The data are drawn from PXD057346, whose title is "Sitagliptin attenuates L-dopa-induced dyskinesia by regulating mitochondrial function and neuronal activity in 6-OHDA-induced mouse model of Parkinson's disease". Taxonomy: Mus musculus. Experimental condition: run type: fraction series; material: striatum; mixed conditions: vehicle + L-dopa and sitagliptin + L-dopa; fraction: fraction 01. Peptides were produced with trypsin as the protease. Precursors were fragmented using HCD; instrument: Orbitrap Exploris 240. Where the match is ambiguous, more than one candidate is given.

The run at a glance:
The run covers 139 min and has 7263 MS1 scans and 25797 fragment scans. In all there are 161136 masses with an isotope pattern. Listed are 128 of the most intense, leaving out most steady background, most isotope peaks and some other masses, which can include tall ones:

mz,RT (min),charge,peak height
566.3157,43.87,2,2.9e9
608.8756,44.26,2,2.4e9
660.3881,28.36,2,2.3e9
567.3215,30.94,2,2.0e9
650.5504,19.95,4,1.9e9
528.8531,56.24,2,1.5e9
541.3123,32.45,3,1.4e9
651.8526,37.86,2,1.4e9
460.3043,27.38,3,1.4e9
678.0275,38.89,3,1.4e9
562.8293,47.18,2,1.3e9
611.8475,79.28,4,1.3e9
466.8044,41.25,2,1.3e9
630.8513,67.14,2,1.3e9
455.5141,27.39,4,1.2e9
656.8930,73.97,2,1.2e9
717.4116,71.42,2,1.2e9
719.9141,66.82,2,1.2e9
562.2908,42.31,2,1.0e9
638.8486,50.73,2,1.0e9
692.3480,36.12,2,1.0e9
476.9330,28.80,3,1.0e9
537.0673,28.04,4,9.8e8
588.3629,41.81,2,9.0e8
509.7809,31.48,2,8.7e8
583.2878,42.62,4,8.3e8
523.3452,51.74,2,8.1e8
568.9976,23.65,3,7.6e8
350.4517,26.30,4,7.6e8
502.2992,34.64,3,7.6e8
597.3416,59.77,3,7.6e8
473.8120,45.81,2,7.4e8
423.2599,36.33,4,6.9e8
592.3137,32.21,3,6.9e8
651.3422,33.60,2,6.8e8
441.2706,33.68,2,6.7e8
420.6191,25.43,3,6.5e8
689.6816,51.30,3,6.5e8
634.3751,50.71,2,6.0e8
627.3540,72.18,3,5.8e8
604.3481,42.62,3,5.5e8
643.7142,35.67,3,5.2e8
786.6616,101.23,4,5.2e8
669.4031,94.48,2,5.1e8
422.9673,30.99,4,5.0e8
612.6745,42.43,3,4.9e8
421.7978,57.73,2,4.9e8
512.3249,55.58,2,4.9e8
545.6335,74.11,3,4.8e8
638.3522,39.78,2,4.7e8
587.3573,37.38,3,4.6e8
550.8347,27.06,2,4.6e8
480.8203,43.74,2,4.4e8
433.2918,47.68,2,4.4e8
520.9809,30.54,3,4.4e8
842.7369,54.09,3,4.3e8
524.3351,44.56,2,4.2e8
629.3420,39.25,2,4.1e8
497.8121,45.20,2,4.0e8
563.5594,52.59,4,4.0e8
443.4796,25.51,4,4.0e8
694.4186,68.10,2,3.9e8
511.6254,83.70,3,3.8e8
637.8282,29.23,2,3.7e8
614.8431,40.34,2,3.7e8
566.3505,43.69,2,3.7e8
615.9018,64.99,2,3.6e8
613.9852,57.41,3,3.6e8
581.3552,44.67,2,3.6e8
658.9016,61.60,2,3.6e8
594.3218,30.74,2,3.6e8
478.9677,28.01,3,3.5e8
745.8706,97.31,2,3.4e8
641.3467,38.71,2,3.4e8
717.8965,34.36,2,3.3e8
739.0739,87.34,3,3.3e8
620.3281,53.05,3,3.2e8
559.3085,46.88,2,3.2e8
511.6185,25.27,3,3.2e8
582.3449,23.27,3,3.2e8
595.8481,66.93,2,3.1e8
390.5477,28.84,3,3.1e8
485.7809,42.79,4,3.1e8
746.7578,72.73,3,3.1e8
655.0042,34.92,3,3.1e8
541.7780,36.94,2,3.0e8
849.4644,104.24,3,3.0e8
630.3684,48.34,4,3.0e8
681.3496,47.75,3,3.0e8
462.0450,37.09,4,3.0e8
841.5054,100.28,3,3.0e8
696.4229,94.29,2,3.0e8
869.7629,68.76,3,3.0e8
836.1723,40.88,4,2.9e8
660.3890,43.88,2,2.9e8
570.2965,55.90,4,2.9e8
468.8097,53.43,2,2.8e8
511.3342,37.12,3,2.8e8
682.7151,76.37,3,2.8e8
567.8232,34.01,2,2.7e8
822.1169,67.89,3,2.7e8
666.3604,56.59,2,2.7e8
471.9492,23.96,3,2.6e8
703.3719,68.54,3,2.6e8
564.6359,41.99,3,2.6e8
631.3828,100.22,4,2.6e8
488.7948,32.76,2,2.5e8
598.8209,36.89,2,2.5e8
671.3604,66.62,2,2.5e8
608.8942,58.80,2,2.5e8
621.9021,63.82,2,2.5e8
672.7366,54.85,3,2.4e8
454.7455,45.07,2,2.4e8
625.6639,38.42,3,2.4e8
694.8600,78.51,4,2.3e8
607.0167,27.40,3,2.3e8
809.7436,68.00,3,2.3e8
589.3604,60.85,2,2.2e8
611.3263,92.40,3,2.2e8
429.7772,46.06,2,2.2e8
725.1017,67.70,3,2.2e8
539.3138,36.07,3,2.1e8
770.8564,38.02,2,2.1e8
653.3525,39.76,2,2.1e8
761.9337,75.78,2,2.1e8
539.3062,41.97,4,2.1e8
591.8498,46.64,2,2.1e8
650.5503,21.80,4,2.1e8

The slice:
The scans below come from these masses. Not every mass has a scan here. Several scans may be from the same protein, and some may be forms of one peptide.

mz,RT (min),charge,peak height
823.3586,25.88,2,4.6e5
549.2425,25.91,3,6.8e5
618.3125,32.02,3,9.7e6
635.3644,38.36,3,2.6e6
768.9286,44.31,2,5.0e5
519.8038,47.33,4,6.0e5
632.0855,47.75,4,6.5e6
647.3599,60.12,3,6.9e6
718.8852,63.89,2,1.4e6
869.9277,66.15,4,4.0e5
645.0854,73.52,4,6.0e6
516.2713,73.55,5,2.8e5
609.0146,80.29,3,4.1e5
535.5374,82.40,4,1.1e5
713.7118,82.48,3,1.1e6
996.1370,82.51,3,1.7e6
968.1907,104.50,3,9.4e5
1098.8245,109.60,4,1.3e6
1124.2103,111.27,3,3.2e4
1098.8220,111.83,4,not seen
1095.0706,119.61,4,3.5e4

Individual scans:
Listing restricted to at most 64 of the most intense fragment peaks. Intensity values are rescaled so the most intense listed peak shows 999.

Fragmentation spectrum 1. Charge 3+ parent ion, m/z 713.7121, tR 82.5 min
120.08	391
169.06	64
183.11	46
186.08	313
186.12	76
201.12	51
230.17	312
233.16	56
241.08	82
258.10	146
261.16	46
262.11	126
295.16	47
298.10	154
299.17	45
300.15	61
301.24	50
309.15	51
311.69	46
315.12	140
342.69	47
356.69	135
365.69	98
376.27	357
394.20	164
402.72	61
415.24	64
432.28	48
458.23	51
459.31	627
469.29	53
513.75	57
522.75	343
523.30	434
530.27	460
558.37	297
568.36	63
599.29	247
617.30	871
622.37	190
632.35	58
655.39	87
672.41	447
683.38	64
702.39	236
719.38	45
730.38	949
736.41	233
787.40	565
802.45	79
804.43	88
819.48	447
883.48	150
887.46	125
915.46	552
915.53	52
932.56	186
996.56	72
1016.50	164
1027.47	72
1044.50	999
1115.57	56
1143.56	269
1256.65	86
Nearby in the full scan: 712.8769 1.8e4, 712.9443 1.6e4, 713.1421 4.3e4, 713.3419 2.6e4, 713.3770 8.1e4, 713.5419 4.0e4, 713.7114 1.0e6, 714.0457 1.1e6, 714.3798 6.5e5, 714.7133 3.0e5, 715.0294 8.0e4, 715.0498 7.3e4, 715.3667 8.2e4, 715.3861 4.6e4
Candidates, best first: {"[TMT6plex]-GQDSLGQEVLFNVM[Oxidation]K[TMT6plex]": "99%"}
Source protein: Ecotropic viral integration site 5 like (Evi5l, H3BKQ3)
Interpreted peaks: 120.08 imm(F), 183.11 int(SL-H2O), 186.08 int(GQ), 201.12 int(SL), 230.17 cleaved tag, 233.16 int(LF-CO), 258.10 int(QE), 261.16 int(LF), 262.11 int(FN), 299.17 int(LGQ), 311.69 y3²⁺, 315.12 int(GQE), 376.27 y1, 415.24 b2, 459.31 y2-CH4SO, 523.30 y2, 530.27 b3, 558.37 y3-CH4SO, 599.29 b4-H2O, 617.30 b4, 622.37 y3, 672.41 y4-CH4SO, 702.39 a5, 719.38 y4-NH3, 730.38 b5, 736.41 y4, 787.40 b6, 819.48 y5-CH4SO, 883.48 y5, 887.46 a7, 915.46 b7, 932.56 y6-CH4SO, 996.56 y6, 1016.50 a8, 1027.47 b8-NH3, 1044.50 b8, 1115.57 a9, 1143.56 b9, 1256.65 b10

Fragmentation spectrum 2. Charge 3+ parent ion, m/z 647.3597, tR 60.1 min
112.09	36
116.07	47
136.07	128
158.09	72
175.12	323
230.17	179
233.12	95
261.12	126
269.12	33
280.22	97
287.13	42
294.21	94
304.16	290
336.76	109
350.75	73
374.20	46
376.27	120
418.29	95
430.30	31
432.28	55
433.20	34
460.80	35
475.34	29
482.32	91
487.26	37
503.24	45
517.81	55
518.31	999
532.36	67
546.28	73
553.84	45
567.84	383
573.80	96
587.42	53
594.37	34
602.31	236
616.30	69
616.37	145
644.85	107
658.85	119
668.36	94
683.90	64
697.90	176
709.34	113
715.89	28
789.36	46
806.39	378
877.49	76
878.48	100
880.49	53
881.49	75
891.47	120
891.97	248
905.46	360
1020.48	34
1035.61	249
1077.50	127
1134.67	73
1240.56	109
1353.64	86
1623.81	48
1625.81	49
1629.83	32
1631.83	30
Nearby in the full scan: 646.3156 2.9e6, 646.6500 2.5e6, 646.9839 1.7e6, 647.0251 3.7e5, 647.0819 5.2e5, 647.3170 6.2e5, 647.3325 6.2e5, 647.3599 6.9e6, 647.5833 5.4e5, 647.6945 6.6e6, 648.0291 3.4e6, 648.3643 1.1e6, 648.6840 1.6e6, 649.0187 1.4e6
Candidates, best first: {"[TMT6plex]-K[TMT6plex]LYGDVPYIEER": "99%"}
Source protein: CTP synthase 2 (Ctps2, P70303)
Interpreted peaks: 112.09 imm(R-NH3), 136.07 imm(Y), 158.09 y1-NH3, 175.12 y1, 230.17 cleaved tag, 233.12 int(PY-CO), 261.12 int(PY), 287.13 y2-NH3, 294.21 b1²⁺, 304.16 y2, 350.75 b2²⁺, 374.20 int(PYI), 432.28 b3²⁺, 433.20 y3, 460.80 b4²⁺, 503.24 int(PYIE), 518.31 b5²⁺, 546.28 y4, 567.84 b6²⁺, 587.42 b1, 616.37 b7²⁺, 697.90 b8²⁺, 709.34 y5, 789.36 y6-NH3, 806.39 y6, 905.46 y7, 1020.48 y8, 1035.61 b5, 1077.50 y9, 1134.67 b6, 1240.56 y10, 1353.64 y11

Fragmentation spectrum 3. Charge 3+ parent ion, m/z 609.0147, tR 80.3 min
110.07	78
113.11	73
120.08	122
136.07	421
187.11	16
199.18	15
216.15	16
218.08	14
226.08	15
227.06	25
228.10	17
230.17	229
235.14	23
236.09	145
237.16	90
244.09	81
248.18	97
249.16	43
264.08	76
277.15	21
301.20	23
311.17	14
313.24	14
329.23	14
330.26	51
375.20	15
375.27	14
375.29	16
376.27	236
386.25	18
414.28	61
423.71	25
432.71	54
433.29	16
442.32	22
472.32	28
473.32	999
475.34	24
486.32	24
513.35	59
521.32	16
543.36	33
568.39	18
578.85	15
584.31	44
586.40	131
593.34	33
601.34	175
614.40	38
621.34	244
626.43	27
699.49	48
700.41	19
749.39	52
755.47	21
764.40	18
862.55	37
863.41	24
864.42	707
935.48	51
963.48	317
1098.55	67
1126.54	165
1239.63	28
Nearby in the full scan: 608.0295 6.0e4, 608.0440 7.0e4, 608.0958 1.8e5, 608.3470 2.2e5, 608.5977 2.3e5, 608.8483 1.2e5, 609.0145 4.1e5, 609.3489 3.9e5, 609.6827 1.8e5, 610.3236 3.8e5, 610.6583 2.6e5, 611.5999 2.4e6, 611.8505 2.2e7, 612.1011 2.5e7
Candidates, best first: unassigned

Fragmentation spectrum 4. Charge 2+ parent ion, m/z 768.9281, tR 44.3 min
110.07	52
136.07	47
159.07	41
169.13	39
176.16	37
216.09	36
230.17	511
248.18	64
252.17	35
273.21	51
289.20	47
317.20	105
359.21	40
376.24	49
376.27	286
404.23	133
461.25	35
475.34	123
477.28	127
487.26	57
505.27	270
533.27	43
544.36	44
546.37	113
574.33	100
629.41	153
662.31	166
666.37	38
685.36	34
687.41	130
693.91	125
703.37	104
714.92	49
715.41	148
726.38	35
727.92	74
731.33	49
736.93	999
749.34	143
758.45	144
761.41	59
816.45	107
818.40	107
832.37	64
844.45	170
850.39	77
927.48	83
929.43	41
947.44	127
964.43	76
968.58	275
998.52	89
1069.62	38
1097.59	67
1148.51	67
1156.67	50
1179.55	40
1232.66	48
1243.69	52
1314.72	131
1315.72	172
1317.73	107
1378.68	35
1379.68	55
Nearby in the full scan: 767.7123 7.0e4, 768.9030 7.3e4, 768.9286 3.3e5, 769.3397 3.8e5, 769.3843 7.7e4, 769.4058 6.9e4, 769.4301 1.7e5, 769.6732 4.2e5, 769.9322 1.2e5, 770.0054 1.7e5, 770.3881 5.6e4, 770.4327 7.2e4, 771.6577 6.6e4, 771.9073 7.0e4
Candidates, best first: {"[TMT6plex]-SSTPIEM[Oxidation]AVK[TMT6plex]": "99%"}
Source protein: CTP synthase 2 (Ctps2, P70303)
Interpreted peaks: 230.17 cleaved tag, 289.20 a1, 317.20 b1, 376.24 a2, 376.27 y1, 404.23 b2, 475.34 y2, 477.28 a3, 487.26 b3-H2O, 505.27 b3, 546.37 y3, 629.41 y4-CH4SO, 687.41 a5, 715.41 b5, 736.93 parent-CH4SO²⁺, 758.45 y5-CH4SO, 816.45 a6, 844.45 b6, 927.48 b7-CH4SO, 968.58 y7-CH4SO, 998.52 b8-CH4SO, 1097.59 b9-CH4SO, 1156.67 y9-CH4SO

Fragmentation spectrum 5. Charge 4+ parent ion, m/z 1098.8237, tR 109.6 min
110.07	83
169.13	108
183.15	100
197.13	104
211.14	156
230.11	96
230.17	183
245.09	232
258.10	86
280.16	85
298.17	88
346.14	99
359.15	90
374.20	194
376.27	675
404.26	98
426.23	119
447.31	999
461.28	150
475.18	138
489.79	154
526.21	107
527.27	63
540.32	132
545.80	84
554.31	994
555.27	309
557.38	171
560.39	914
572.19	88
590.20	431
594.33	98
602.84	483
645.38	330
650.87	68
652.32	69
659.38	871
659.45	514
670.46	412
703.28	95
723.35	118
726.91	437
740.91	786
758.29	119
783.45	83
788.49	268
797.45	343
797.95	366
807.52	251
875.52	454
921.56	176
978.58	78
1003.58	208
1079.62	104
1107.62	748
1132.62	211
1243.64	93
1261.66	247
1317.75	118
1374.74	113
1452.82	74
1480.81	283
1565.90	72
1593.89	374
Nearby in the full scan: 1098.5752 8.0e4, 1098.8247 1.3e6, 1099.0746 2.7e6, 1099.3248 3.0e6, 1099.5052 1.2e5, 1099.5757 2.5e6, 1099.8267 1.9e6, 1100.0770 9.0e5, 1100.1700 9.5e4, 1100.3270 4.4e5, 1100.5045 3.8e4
Candidates, best first: {"[TMT6plex]-LTLLHNGEPLYIPVTQEPAPM[Oxidation]TEDLLEEQSEVLAK[TMT6plex]": "99%"}
Source protein: Rab3 GTPase-activating protein catalytic subunit (Rab3gap1, Q80UJ7)
Interpreted peaks: 110.07 imm(H), 169.13 int(PV-CO), 183.15 int(PL-CO), 197.13 int(PV), 211.14 int(PL), 230.11 int(TQ), 230.17 cleaved tag, 245.09 int(PM[Oxidation]), 258.10 int(QE), 280.16 int(PVT-H2O), 298.17 int(PVT), 346.14 int(PM[Oxidation]T), 359.15 int(TQE), 374.20 int(PLY), 376.27 y1, 404.26 b5²⁺, 426.23 int(PVTQ), 447.31 y2, 461.28 b6²⁺, 475.18 int(PM[Oxidation]TE), 489.79 b7²⁺, 545.80 b8-NH3²⁺, 554.31 b8²⁺, 555.27 int(PVTQE), 557.38 b3, 560.39 y3, 590.20 int(PM[Oxidation]TED), 594.33 b9-NH3²⁺, 602.84 b9²⁺, 650.87 b10-NH3²⁺, 652.32 int(PVTQEP), 659.38 b10²⁺, 659.45 y4, 670.46 b4, 703.28 int(PM[Oxidation]TEDL), 740.91 b11²⁺, 788.49 y5, 797.45 b12²⁺, 797.95 b12²⁺+i, 807.52 b5, 875.52 y6, 921.56 b6, 978.58 b7, 1003.58 y7, 1079.62 a8, 1107.62 b8, 1132.62 y8, 1243.64 y9-H2O, 1261.66 y9, 1317.75 b10, 1374.74 y10, 1452.82 a11, 1480.81 b11, 1565.90 a12, 1593.89 b12

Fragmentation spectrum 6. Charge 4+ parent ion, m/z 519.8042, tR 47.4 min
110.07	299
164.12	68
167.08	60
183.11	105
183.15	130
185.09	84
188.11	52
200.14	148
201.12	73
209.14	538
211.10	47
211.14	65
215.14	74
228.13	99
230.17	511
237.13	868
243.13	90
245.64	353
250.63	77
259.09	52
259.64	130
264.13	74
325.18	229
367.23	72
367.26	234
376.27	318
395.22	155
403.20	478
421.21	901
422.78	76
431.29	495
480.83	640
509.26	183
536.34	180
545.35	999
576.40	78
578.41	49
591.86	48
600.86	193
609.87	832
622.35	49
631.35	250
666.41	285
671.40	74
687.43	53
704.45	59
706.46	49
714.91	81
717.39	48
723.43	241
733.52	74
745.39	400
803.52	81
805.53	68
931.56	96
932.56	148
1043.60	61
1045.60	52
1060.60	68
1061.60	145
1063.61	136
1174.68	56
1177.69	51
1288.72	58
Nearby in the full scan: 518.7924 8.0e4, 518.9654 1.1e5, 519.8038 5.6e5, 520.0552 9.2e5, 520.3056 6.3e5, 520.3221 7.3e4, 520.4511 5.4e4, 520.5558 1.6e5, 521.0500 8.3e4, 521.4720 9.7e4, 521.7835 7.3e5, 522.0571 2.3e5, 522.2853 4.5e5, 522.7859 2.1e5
Candidates, best first: {"HVPSPLNLEEVQK[TMT6plex]K[TMT6plex]": "99%"}
Source protein: SH3-containing GRB2-like protein 3-interacting protein 1 (Sgip1, Q8VD37)
Interpreted peaks: 110.07 imm(H), 167.08 int(PS-H2O), 183.15 int(PL-CO), 185.09 int(PS), 200.14 int(LN-CO), 209.14 a2, 211.14 int(PL), 215.14 int(LE-CO), 228.13 int(LN), 230.17 cleaved tag, 237.13 b2, 243.13 int(LE), 250.63 b5-H2O²⁺, 259.09 int(EE), 259.64 b5²⁺, 325.18 int(PLN), 367.26 y2²⁺, 376.27 y1, 395.22 int(PSPL), 403.20 b4-H2O, 421.21 b4, 422.78 y3-NH3²⁺, 431.29 y3²⁺, 480.83 y4²⁺, 509.26 int(PSPLN), 536.34 y5-H2O²⁺, 545.35 y5²⁺, 600.86 y6-H2O²⁺, 609.87 y6²⁺, 622.35 int(PSPLNL), 631.35 b6, 666.41 y7²⁺, 714.91 y8-NH3²⁺, 717.39 a7, 723.43 y8²⁺, 733.52 y2, 745.39 b7

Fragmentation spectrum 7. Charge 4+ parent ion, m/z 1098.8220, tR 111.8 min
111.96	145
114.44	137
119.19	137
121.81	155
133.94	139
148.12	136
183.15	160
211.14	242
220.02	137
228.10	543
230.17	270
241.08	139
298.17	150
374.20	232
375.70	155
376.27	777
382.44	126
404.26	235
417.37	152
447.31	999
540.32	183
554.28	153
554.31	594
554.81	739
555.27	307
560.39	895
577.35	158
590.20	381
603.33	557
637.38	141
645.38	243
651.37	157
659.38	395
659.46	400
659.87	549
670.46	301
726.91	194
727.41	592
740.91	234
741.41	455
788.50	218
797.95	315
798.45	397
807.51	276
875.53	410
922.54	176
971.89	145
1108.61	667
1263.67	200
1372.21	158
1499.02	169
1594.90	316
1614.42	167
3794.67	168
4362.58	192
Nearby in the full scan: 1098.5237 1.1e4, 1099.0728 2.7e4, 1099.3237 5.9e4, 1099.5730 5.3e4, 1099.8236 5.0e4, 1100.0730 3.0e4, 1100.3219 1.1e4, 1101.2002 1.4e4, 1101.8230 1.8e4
Same precursor as scan 5, but 2 min later. The peaks in common include scan 5's b10²⁺, b11²⁺, y1, y2, y3, y4, y5 and y6.
Candidates, best first: {"[TMT6plex]-LTLLHNGEPLYIPVTQEPAPM[Oxidation]TEDLLEEQSEVLAK[TMT6plex]": "90%"}
Source protein: Rab3 GTPase-activating protein catalytic subunit (Rab3gap1, Q80UJ7)
Interpreted peaks: 230.17 cleaved tag, 298.17 int(PVT), 374.20 int(PLY), 376.27 y1, 404.26 b5²⁺, 447.31 y2, 554.31 b8²⁺, 555.27 int(PVTQE), 560.39 y3, 590.20 int(PM[Oxidation]TED), 659.38 b10²⁺, 659.46 y4, 670.46 b4, 740.91 b11²⁺, 788.50 y5, 807.51 b5, 875.53 y6

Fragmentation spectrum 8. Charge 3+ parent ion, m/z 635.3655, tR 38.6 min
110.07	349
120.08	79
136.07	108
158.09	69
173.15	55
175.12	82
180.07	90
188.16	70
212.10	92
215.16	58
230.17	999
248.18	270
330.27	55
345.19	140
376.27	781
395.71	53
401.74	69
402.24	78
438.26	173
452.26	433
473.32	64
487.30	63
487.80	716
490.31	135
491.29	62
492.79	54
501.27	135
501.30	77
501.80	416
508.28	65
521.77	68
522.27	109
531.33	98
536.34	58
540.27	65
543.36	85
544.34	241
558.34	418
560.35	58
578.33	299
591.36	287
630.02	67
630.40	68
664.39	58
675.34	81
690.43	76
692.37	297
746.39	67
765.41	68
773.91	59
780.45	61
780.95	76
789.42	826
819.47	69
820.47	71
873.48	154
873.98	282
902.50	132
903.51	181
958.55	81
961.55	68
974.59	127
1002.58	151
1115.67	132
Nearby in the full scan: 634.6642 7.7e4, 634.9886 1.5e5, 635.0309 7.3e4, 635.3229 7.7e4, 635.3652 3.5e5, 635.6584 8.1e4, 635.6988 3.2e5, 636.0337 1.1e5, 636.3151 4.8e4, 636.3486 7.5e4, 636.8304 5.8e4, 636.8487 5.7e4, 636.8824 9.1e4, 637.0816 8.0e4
Candidates, best first: {"[TMT6plex]-N[Deamidated]GK[TMT6plex]GSVLPNSDK[TMT6plex]": "99%"}
Source protein: Sterol carrier protein 2 (Scp2, P32020)
Interpreted peaks: 212.10 int(PN), 230.17 cleaved tag, 345.19 b1, 376.27 y1, 452.26 b5²⁺, 491.29 y2, 492.79 b6-H2O²⁺, 501.80 b6²⁺, 558.34 b7²⁺, 578.33 y3, 675.34 y4-NH3, 692.37 y4, 780.45 y11²⁺, 780.95 y11²⁺+i, 789.42 y5, 902.50 y6, 903.51 b5, 974.59 a6, 1002.58 b6, 1115.67 b7

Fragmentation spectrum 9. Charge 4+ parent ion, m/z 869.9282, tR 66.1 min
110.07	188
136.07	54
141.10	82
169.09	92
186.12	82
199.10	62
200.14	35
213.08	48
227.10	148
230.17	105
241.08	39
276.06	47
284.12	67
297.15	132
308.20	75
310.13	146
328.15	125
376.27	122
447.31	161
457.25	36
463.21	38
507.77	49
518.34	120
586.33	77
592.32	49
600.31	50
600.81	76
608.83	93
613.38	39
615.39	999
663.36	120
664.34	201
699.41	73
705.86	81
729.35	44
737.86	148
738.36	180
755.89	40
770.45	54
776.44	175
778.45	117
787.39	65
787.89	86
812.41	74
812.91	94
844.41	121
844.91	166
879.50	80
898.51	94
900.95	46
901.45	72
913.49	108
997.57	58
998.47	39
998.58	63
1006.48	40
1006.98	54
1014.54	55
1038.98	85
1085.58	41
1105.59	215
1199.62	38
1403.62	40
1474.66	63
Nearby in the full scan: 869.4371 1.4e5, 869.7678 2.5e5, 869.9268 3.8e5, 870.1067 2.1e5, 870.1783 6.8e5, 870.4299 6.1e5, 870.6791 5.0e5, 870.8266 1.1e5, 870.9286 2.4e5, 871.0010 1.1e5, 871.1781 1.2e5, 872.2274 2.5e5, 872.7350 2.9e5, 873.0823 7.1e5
Candidates, best first: {"[TMT6plex]-SFQALHTANQM[Oxidation]VNIC[Carbamidomethyl]DPAQPETYPAAK[TMT6plex]": "99%"}
Source protein: Alpha-mannosidase 2C1 (Man2c1, Q91W89)
Interpreted peaks: 110.07 imm(H), 136.07 imm(Y), 141.10 int(PA-CO), 169.09 int(PA), 199.10 int(PE-CO), 213.08 int(DP), 227.10 int(PE), 230.17 cleaved tag, 276.06 int(C[Carbamidomethyl]D), 284.12 int(DPA), 297.15 int(PAQ), 308.20 y4²⁺, 310.13 int(PET-H2O), 328.15 int(PET), 376.27 y1, 447.31 y2, 457.25 b6²⁺, 507.77 b7²⁺, 518.34 y3, 592.32 b3, 600.31 b9²⁺, 615.39 y4, 663.36 b4, 664.34 b10²⁺, 729.35 b11-NH3²⁺, 737.86 b11²⁺, 738.36 b11²⁺+i, 776.44 b5, 778.45 y5, 787.39 b12²⁺, 787.89 b12²⁺+i, 844.41 b13²⁺, 844.91 b13²⁺+i, 879.50 y6, 900.95 b14²⁺, 901.45 b14²⁺+i, 913.49 b6, 1014.54 b7, 1085.58 b8, 1105.59 y8, 1199.62 b9

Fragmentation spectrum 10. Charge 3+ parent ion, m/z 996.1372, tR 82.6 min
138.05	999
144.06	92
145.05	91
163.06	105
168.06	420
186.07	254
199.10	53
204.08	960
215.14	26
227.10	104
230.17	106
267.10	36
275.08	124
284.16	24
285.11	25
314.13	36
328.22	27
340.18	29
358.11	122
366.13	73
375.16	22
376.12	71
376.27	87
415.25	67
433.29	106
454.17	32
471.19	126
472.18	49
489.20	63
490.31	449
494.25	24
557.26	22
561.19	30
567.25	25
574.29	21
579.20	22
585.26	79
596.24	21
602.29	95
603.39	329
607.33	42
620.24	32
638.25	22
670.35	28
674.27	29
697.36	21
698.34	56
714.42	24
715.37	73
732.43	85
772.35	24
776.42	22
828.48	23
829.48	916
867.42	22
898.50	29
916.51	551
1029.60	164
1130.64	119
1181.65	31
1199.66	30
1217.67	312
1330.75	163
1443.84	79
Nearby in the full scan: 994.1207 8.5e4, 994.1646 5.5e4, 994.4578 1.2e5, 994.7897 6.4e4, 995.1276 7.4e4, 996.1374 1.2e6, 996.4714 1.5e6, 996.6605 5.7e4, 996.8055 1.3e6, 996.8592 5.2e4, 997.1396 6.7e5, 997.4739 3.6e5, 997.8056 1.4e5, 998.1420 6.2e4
Candidates, best first: unknown

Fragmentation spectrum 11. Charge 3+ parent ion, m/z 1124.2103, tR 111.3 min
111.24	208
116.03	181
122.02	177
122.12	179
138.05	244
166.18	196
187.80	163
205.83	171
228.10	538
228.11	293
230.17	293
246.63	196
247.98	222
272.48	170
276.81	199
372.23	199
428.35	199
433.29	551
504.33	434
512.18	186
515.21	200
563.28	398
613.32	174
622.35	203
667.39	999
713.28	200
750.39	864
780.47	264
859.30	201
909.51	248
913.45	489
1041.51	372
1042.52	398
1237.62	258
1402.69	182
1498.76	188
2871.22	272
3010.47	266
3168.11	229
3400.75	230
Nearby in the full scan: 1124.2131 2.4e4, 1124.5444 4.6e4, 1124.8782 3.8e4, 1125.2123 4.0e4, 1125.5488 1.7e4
Candidates, best first: {"[TMT6plex]-LMFEYQTLLEEPQYGENM[Oxidation]EIYAGK[TMT6plex]": "90%"}
Source protein: BRISC and BRCA1-A complex member 2 (Babam2, Q8K3W0)
Interpreted peaks: 230.17 cleaved tag, 433.29 y2, 504.33 y3, 667.39 y4, 750.39 b4, 780.47 y5, 909.51 y6, 913.45 b5, 1041.51 b6, 1042.52 b6+i, 1237.62 b8-H2O

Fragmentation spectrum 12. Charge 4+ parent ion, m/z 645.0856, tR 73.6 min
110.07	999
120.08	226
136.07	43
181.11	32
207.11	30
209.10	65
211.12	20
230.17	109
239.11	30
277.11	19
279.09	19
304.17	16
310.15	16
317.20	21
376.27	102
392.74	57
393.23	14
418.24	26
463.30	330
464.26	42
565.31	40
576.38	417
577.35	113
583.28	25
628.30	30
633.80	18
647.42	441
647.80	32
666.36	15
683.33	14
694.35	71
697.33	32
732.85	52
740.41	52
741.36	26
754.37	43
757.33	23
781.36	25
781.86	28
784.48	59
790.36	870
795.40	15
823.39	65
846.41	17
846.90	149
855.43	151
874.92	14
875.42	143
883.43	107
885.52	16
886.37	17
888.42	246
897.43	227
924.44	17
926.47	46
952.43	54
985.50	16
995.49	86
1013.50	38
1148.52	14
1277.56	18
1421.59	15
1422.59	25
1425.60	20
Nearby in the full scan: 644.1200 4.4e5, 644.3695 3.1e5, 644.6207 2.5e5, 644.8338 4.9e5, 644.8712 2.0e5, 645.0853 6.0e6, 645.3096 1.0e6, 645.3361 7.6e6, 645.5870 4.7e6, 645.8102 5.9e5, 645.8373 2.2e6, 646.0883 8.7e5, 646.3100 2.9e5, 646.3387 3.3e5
Candidates, best first: {"[TMT6plex]-STFEEEGREVADITHALSK[TMT6plex]": "99%"}
Source protein: Rab3 GTPase-activating protein catalytic subunit (Rab3gap1, Q80UJ7)
Interpreted peaks: 110.07 imm(H), 120.08 imm(F), 181.11 int(HA-CO), 209.10 int(HA), 211.12 int(TH-CO), 230.17 cleaved tag, 239.11 int(TH), 277.11 int(FE), 310.15 int(THA), 317.20 b1, 376.27 y1, 392.74 y5²⁺, 418.24 b2, 463.30 y2, 565.31 b3, 576.38 y3, 583.28 b8²⁺, 647.42 y4, 647.80 b9²⁺, 666.36 a4, 694.35 b4, 697.33 b10²⁺, 732.85 b11²⁺, 781.36 b12-H2O²⁺, 781.86 b12-H2O²⁺+i, 784.48 y5, 790.36 b12²⁺, 795.40 a5, 823.39 b5, 846.90 b13²⁺, 885.52 y6, 888.42 b14-H2O²⁺, 897.43 b14²⁺, 924.44 a6, 952.43 b6, 1148.52 b8-NH3, 1277.56 b9-NH3

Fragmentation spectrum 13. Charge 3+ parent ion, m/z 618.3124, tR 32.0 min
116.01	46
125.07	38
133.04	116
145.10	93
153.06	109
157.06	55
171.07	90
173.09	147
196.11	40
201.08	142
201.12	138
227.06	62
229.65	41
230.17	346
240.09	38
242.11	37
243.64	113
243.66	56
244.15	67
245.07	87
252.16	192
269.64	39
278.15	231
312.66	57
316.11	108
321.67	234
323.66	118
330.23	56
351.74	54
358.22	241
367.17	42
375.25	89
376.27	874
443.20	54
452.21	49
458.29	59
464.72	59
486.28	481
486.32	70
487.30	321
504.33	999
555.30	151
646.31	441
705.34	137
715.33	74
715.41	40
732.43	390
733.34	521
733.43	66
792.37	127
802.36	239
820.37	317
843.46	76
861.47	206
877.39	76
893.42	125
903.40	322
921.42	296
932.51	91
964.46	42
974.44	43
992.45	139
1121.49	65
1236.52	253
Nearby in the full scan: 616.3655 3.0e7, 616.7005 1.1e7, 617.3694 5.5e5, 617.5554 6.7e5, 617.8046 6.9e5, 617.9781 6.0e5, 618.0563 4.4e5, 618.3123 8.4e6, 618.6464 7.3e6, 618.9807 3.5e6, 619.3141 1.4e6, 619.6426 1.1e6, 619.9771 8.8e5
Candidates, best first: {"[TMT6plex]-QQC[Carbamidomethyl]SSTAEDLQK[TMT6plex]": "99%"}
Source protein: Ecotropic viral integration site 5 like (Evi5l, H3BKQ3)
Interpreted peaks: 133.04 imm(C(cam)), 145.10 int(TA-CO), 173.09 int(TA), 201.08 int(AE), 227.06 int(ED-H2O), 230.17 cleaved tag, 244.15 y2-NH3²⁺, 245.07 int(ED), 316.11 int(AED), 330.23 a1, 358.22 b1, 376.27 y1, 458.29 a2, 486.28 b2, 486.32 y2-H2O, 487.30 y2-NH3, 504.33 y2, 646.31 b3, 705.34 a4, 715.33 b4-H2O, 715.41 y4-NH3, 732.43 y4, 733.34 b4, 792.37 a5, 802.36 b5-H2O, 820.37 b5, 843.46 y5-H2O, 861.47 y5, 893.42 a6, 903.40 b6-H2O, 921.42 b6, 932.51 y6, 964.46 a7, 974.44 b7-H2O, 992.45 b7, 1121.49 b8, 1236.52 b9

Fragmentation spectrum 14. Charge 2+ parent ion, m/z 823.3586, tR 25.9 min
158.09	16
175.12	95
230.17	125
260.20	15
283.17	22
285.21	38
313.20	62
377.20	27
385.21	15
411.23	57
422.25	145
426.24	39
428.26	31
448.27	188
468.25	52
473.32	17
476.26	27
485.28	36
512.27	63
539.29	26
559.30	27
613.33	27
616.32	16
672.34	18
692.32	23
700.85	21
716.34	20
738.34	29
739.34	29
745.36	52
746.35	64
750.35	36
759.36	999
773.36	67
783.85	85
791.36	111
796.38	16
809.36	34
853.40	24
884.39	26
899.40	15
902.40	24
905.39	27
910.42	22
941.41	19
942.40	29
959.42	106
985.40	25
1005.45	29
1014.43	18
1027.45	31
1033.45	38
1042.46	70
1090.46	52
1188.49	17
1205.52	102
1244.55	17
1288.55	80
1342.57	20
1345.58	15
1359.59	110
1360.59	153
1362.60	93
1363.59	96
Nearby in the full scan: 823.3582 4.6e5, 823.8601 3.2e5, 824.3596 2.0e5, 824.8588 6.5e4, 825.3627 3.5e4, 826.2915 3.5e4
Candidates, best first: {"[TMT6plex]-M[Oxidation]YM[Oxidation]GEC[Carbamidomethyl]QGPGVR": "99%"}
Source protein: Rab3 GTPase-activating protein catalytic subunit (Rab3gap1, Q80UJ7)
Interpreted peaks: 158.09 y1-NH3, 175.12 y1, 230.17 cleaved tag, 377.20 b1, 411.23 y4-NH3, 428.26 y4, 468.25 y5-NH3, 476.26 b2-CH4SO, 485.28 y5, 512.27 a2, 613.33 y6, 773.36 y7, 791.36 parent-CH4SO²⁺, 809.36 b5-CH4SO, 884.39 y8-H2O, 902.40 y8, 941.41 y9-H2O, 942.40 y9-NH3, 959.42 y9, 1042.46 y10-CH4SO, 1205.52 y11-CH4SO

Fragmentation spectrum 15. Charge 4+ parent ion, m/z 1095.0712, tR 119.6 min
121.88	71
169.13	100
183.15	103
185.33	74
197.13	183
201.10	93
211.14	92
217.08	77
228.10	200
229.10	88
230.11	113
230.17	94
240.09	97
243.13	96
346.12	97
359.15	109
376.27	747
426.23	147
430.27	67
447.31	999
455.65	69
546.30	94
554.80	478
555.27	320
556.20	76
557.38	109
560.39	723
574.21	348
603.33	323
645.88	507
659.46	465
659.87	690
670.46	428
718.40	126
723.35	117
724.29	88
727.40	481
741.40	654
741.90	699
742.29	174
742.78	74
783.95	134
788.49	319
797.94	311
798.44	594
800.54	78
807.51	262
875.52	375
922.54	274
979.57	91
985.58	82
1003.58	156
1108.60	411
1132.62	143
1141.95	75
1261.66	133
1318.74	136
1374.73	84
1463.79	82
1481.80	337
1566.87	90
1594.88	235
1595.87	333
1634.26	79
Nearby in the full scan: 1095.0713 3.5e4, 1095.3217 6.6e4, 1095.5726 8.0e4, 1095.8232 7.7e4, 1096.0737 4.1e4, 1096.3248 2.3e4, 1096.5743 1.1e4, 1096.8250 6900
Against scan 7, the neutral mass is about 15.00 Da lighter. The peaks in common include that scan's b4, b5, y1, y2, y3, y4, y5 and y6.
Candidates, best first: {"[TMT6plex]-LTLLHN[Deamidated]GEPLYIPVTQEPAPMTEDLLEEQSEVLAK[TMT6plex]": "99%"}
Source protein: Rab3 GTPase-activating protein catalytic subunit (Rab3gap1, Q80UJ7)
Interpreted peaks: 169.13 int(PV-CO), 183.15 int(PL-CO), 197.13 int(PV), 201.10 int(PM-CO), 211.14 int(PL), 217.08 int(SE), 229.10 int(PM), 230.11 int(TQ), 230.17 cleaved tag, 243.13 int(LE), 346.12 int(TED), 359.15 int(TQE), 376.27 y1, 426.23 int(PVTQ), 447.31 y2, 554.80 b8²⁺, 555.27 int(PVTQE), 557.38 b3, 560.39 y3, 574.21 int(PMTED), 603.33 b9²⁺, 659.46 y4, 659.87 b10²⁺, 670.46 b4, 741.40 b11²⁺, 741.90 b11²⁺+i, 788.49 y5, 797.94 b12²⁺, 798.44 b12²⁺+i, 807.51 b5, 875.52 y6, 922.54 b6, 979.57 b7, 985.58 y7-H2O, 1003.58 y7, 1108.60 b8, 1132.62 y8, 1261.66 y9, 1318.74 b10, 1463.79 b11-H2O, 1481.80 b11, 1594.88 b12, 1595.87 b12+i

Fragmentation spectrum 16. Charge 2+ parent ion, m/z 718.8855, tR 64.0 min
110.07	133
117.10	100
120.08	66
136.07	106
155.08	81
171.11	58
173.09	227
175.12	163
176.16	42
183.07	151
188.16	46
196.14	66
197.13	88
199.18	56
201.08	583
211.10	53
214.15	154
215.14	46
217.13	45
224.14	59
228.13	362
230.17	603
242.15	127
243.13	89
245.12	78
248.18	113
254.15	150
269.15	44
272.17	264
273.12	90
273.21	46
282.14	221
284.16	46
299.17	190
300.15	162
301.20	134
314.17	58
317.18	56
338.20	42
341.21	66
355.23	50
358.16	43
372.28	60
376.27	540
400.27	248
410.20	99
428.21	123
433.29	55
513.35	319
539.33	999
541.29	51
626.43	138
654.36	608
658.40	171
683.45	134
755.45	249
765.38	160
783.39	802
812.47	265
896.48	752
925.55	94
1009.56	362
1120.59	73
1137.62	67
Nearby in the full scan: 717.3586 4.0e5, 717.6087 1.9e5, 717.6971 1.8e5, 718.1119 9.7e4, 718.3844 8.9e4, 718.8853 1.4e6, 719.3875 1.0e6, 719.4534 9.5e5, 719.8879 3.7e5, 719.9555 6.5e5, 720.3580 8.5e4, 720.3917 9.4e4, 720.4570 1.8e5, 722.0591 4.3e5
Candidates, best first: {"EAVQLLEDYK[TMT6plex]": "99%"}
Source protein: Sideroflexin-5 (Sfxn5, Q925N0)
Interpreted peaks: 136.07 imm(Y), 171.11 int(AV), 173.09 a2, 183.07 b2-H2O, 201.08 b2, 214.15 int(QL-CO), 215.14 int(LE-CO), 228.13 int(VQ), 230.17 cleaved tag, 242.15 int(QL), 243.13 int(LE), 282.14 b3-H2O, 299.17 int(AVQ), 300.15 b3, 341.21 int(VQL), 355.23 int(QLL), 358.16 int(LED), 376.27 y1, 410.20 b4-H2O, 428.21 b4, 539.33 y2, 541.29 b5, 654.36 y3, 765.38 y4-H2O, 783.39 y4, 896.48 y5, 1009.56 y6, 1120.59 y7-NH3, 1137.62 y7

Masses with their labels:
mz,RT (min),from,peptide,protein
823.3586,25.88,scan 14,[TMT6plex]-M[Oxidation]YM[Oxidation]GEC[Carbamidomethyl]QGPGVR,Rab3gap1
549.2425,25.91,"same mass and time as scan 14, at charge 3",[TMT6plex]-M[Oxidation]YM[Oxidation]GEC[Carbamidomethyl]QGPGVR,Rab3gap1
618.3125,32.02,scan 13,[TMT6plex]-QQC[Carbamidomethyl]SSTAEDLQK[TMT6plex],Evi5l
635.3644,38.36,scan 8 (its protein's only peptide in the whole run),[TMT6plex]-N[Deamidated]GK[TMT6plex]GSVLPNSDK[TMT6plex],Scp2 (rests on one peptide)
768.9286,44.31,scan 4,[TMT6plex]-SSTPIEM[Oxidation]AVK[TMT6plex],Ctps2
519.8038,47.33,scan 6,HVPSPLNLEEVQK[TMT6plex]K[TMT6plex],Sgip1
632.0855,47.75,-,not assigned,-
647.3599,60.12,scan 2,[TMT6plex]-K[TMT6plex]LYGDVPYIEER,Ctps2
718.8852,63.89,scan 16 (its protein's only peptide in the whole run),EAVQLLEDYK[TMT6plex],Sfxn5 (rests on one peptide)
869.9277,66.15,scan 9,[TMT6plex]-SFQALHTANQM[Oxidation]VNIC[Carbamidomethyl]DPAQPETYPAAK[TMT6plex],Man2c1
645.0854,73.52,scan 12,[TMT6plex]-STFEEEGREVADITHALSK[TMT6plex],Rab3gap1
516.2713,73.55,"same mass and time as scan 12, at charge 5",[TMT6plex]-STFEEEGREVADITHALSK[TMT6plex],Rab3gap1
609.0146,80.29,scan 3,not assigned,-
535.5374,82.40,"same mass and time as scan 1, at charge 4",[TMT6plex]-GQDSLGQEVLFNVM[Oxidation]K[TMT6plex],Evi5l
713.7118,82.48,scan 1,[TMT6plex]-GQDSLGQEVLFNVM[Oxidation]K[TMT6plex],Evi5l
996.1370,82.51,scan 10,not assigned,-
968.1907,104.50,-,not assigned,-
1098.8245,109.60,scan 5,[TMT6plex]-LTLLHNGEPLYIPVTQEPAPM[Oxidation]TEDLLEEQSEVLAK[TMT6plex],Rab3gap1
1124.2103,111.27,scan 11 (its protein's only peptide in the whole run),[TMT6plex]-LMFEYQTLLEEPQYGENM[Oxidation]EIYAGK[TMT6plex],Babam2 (rests on one peptide)
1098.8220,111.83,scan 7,[TMT6plex]-LTLLHNGEPLYIPVTQEPAPM[Oxidation]TEDLLEEQSEVLAK[TMT6plex],Rab3gap1
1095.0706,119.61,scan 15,[TMT6plex]-LTLLHN[Deamidated]GEPLYIPVTQEPAPMTEDLLEEQSEVLAK[TMT6plex],Rab3gap1

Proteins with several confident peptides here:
- Scans 1 and 13: 2 peptides of Ecotropic viral integration site 5 like (Evi5l, H3BKQ3). These scans cover residues 170-184 and 435-446 of its 808 residues.
- Scans 2 and 4: 2 peptides of CTP synthase 2 (Ctps2, P70303). These scans cover residues 218-227 and 466-477 of its 586 residues.
- Scans 5, 7, 12, 14 and 15: 3 peptides of Rab3 GTPase-activating protein catalytic subunit (Rab3gap1, Q80UJ7). These scans cover residues 176-187, 348-366 and 626-660 of its 981 residues.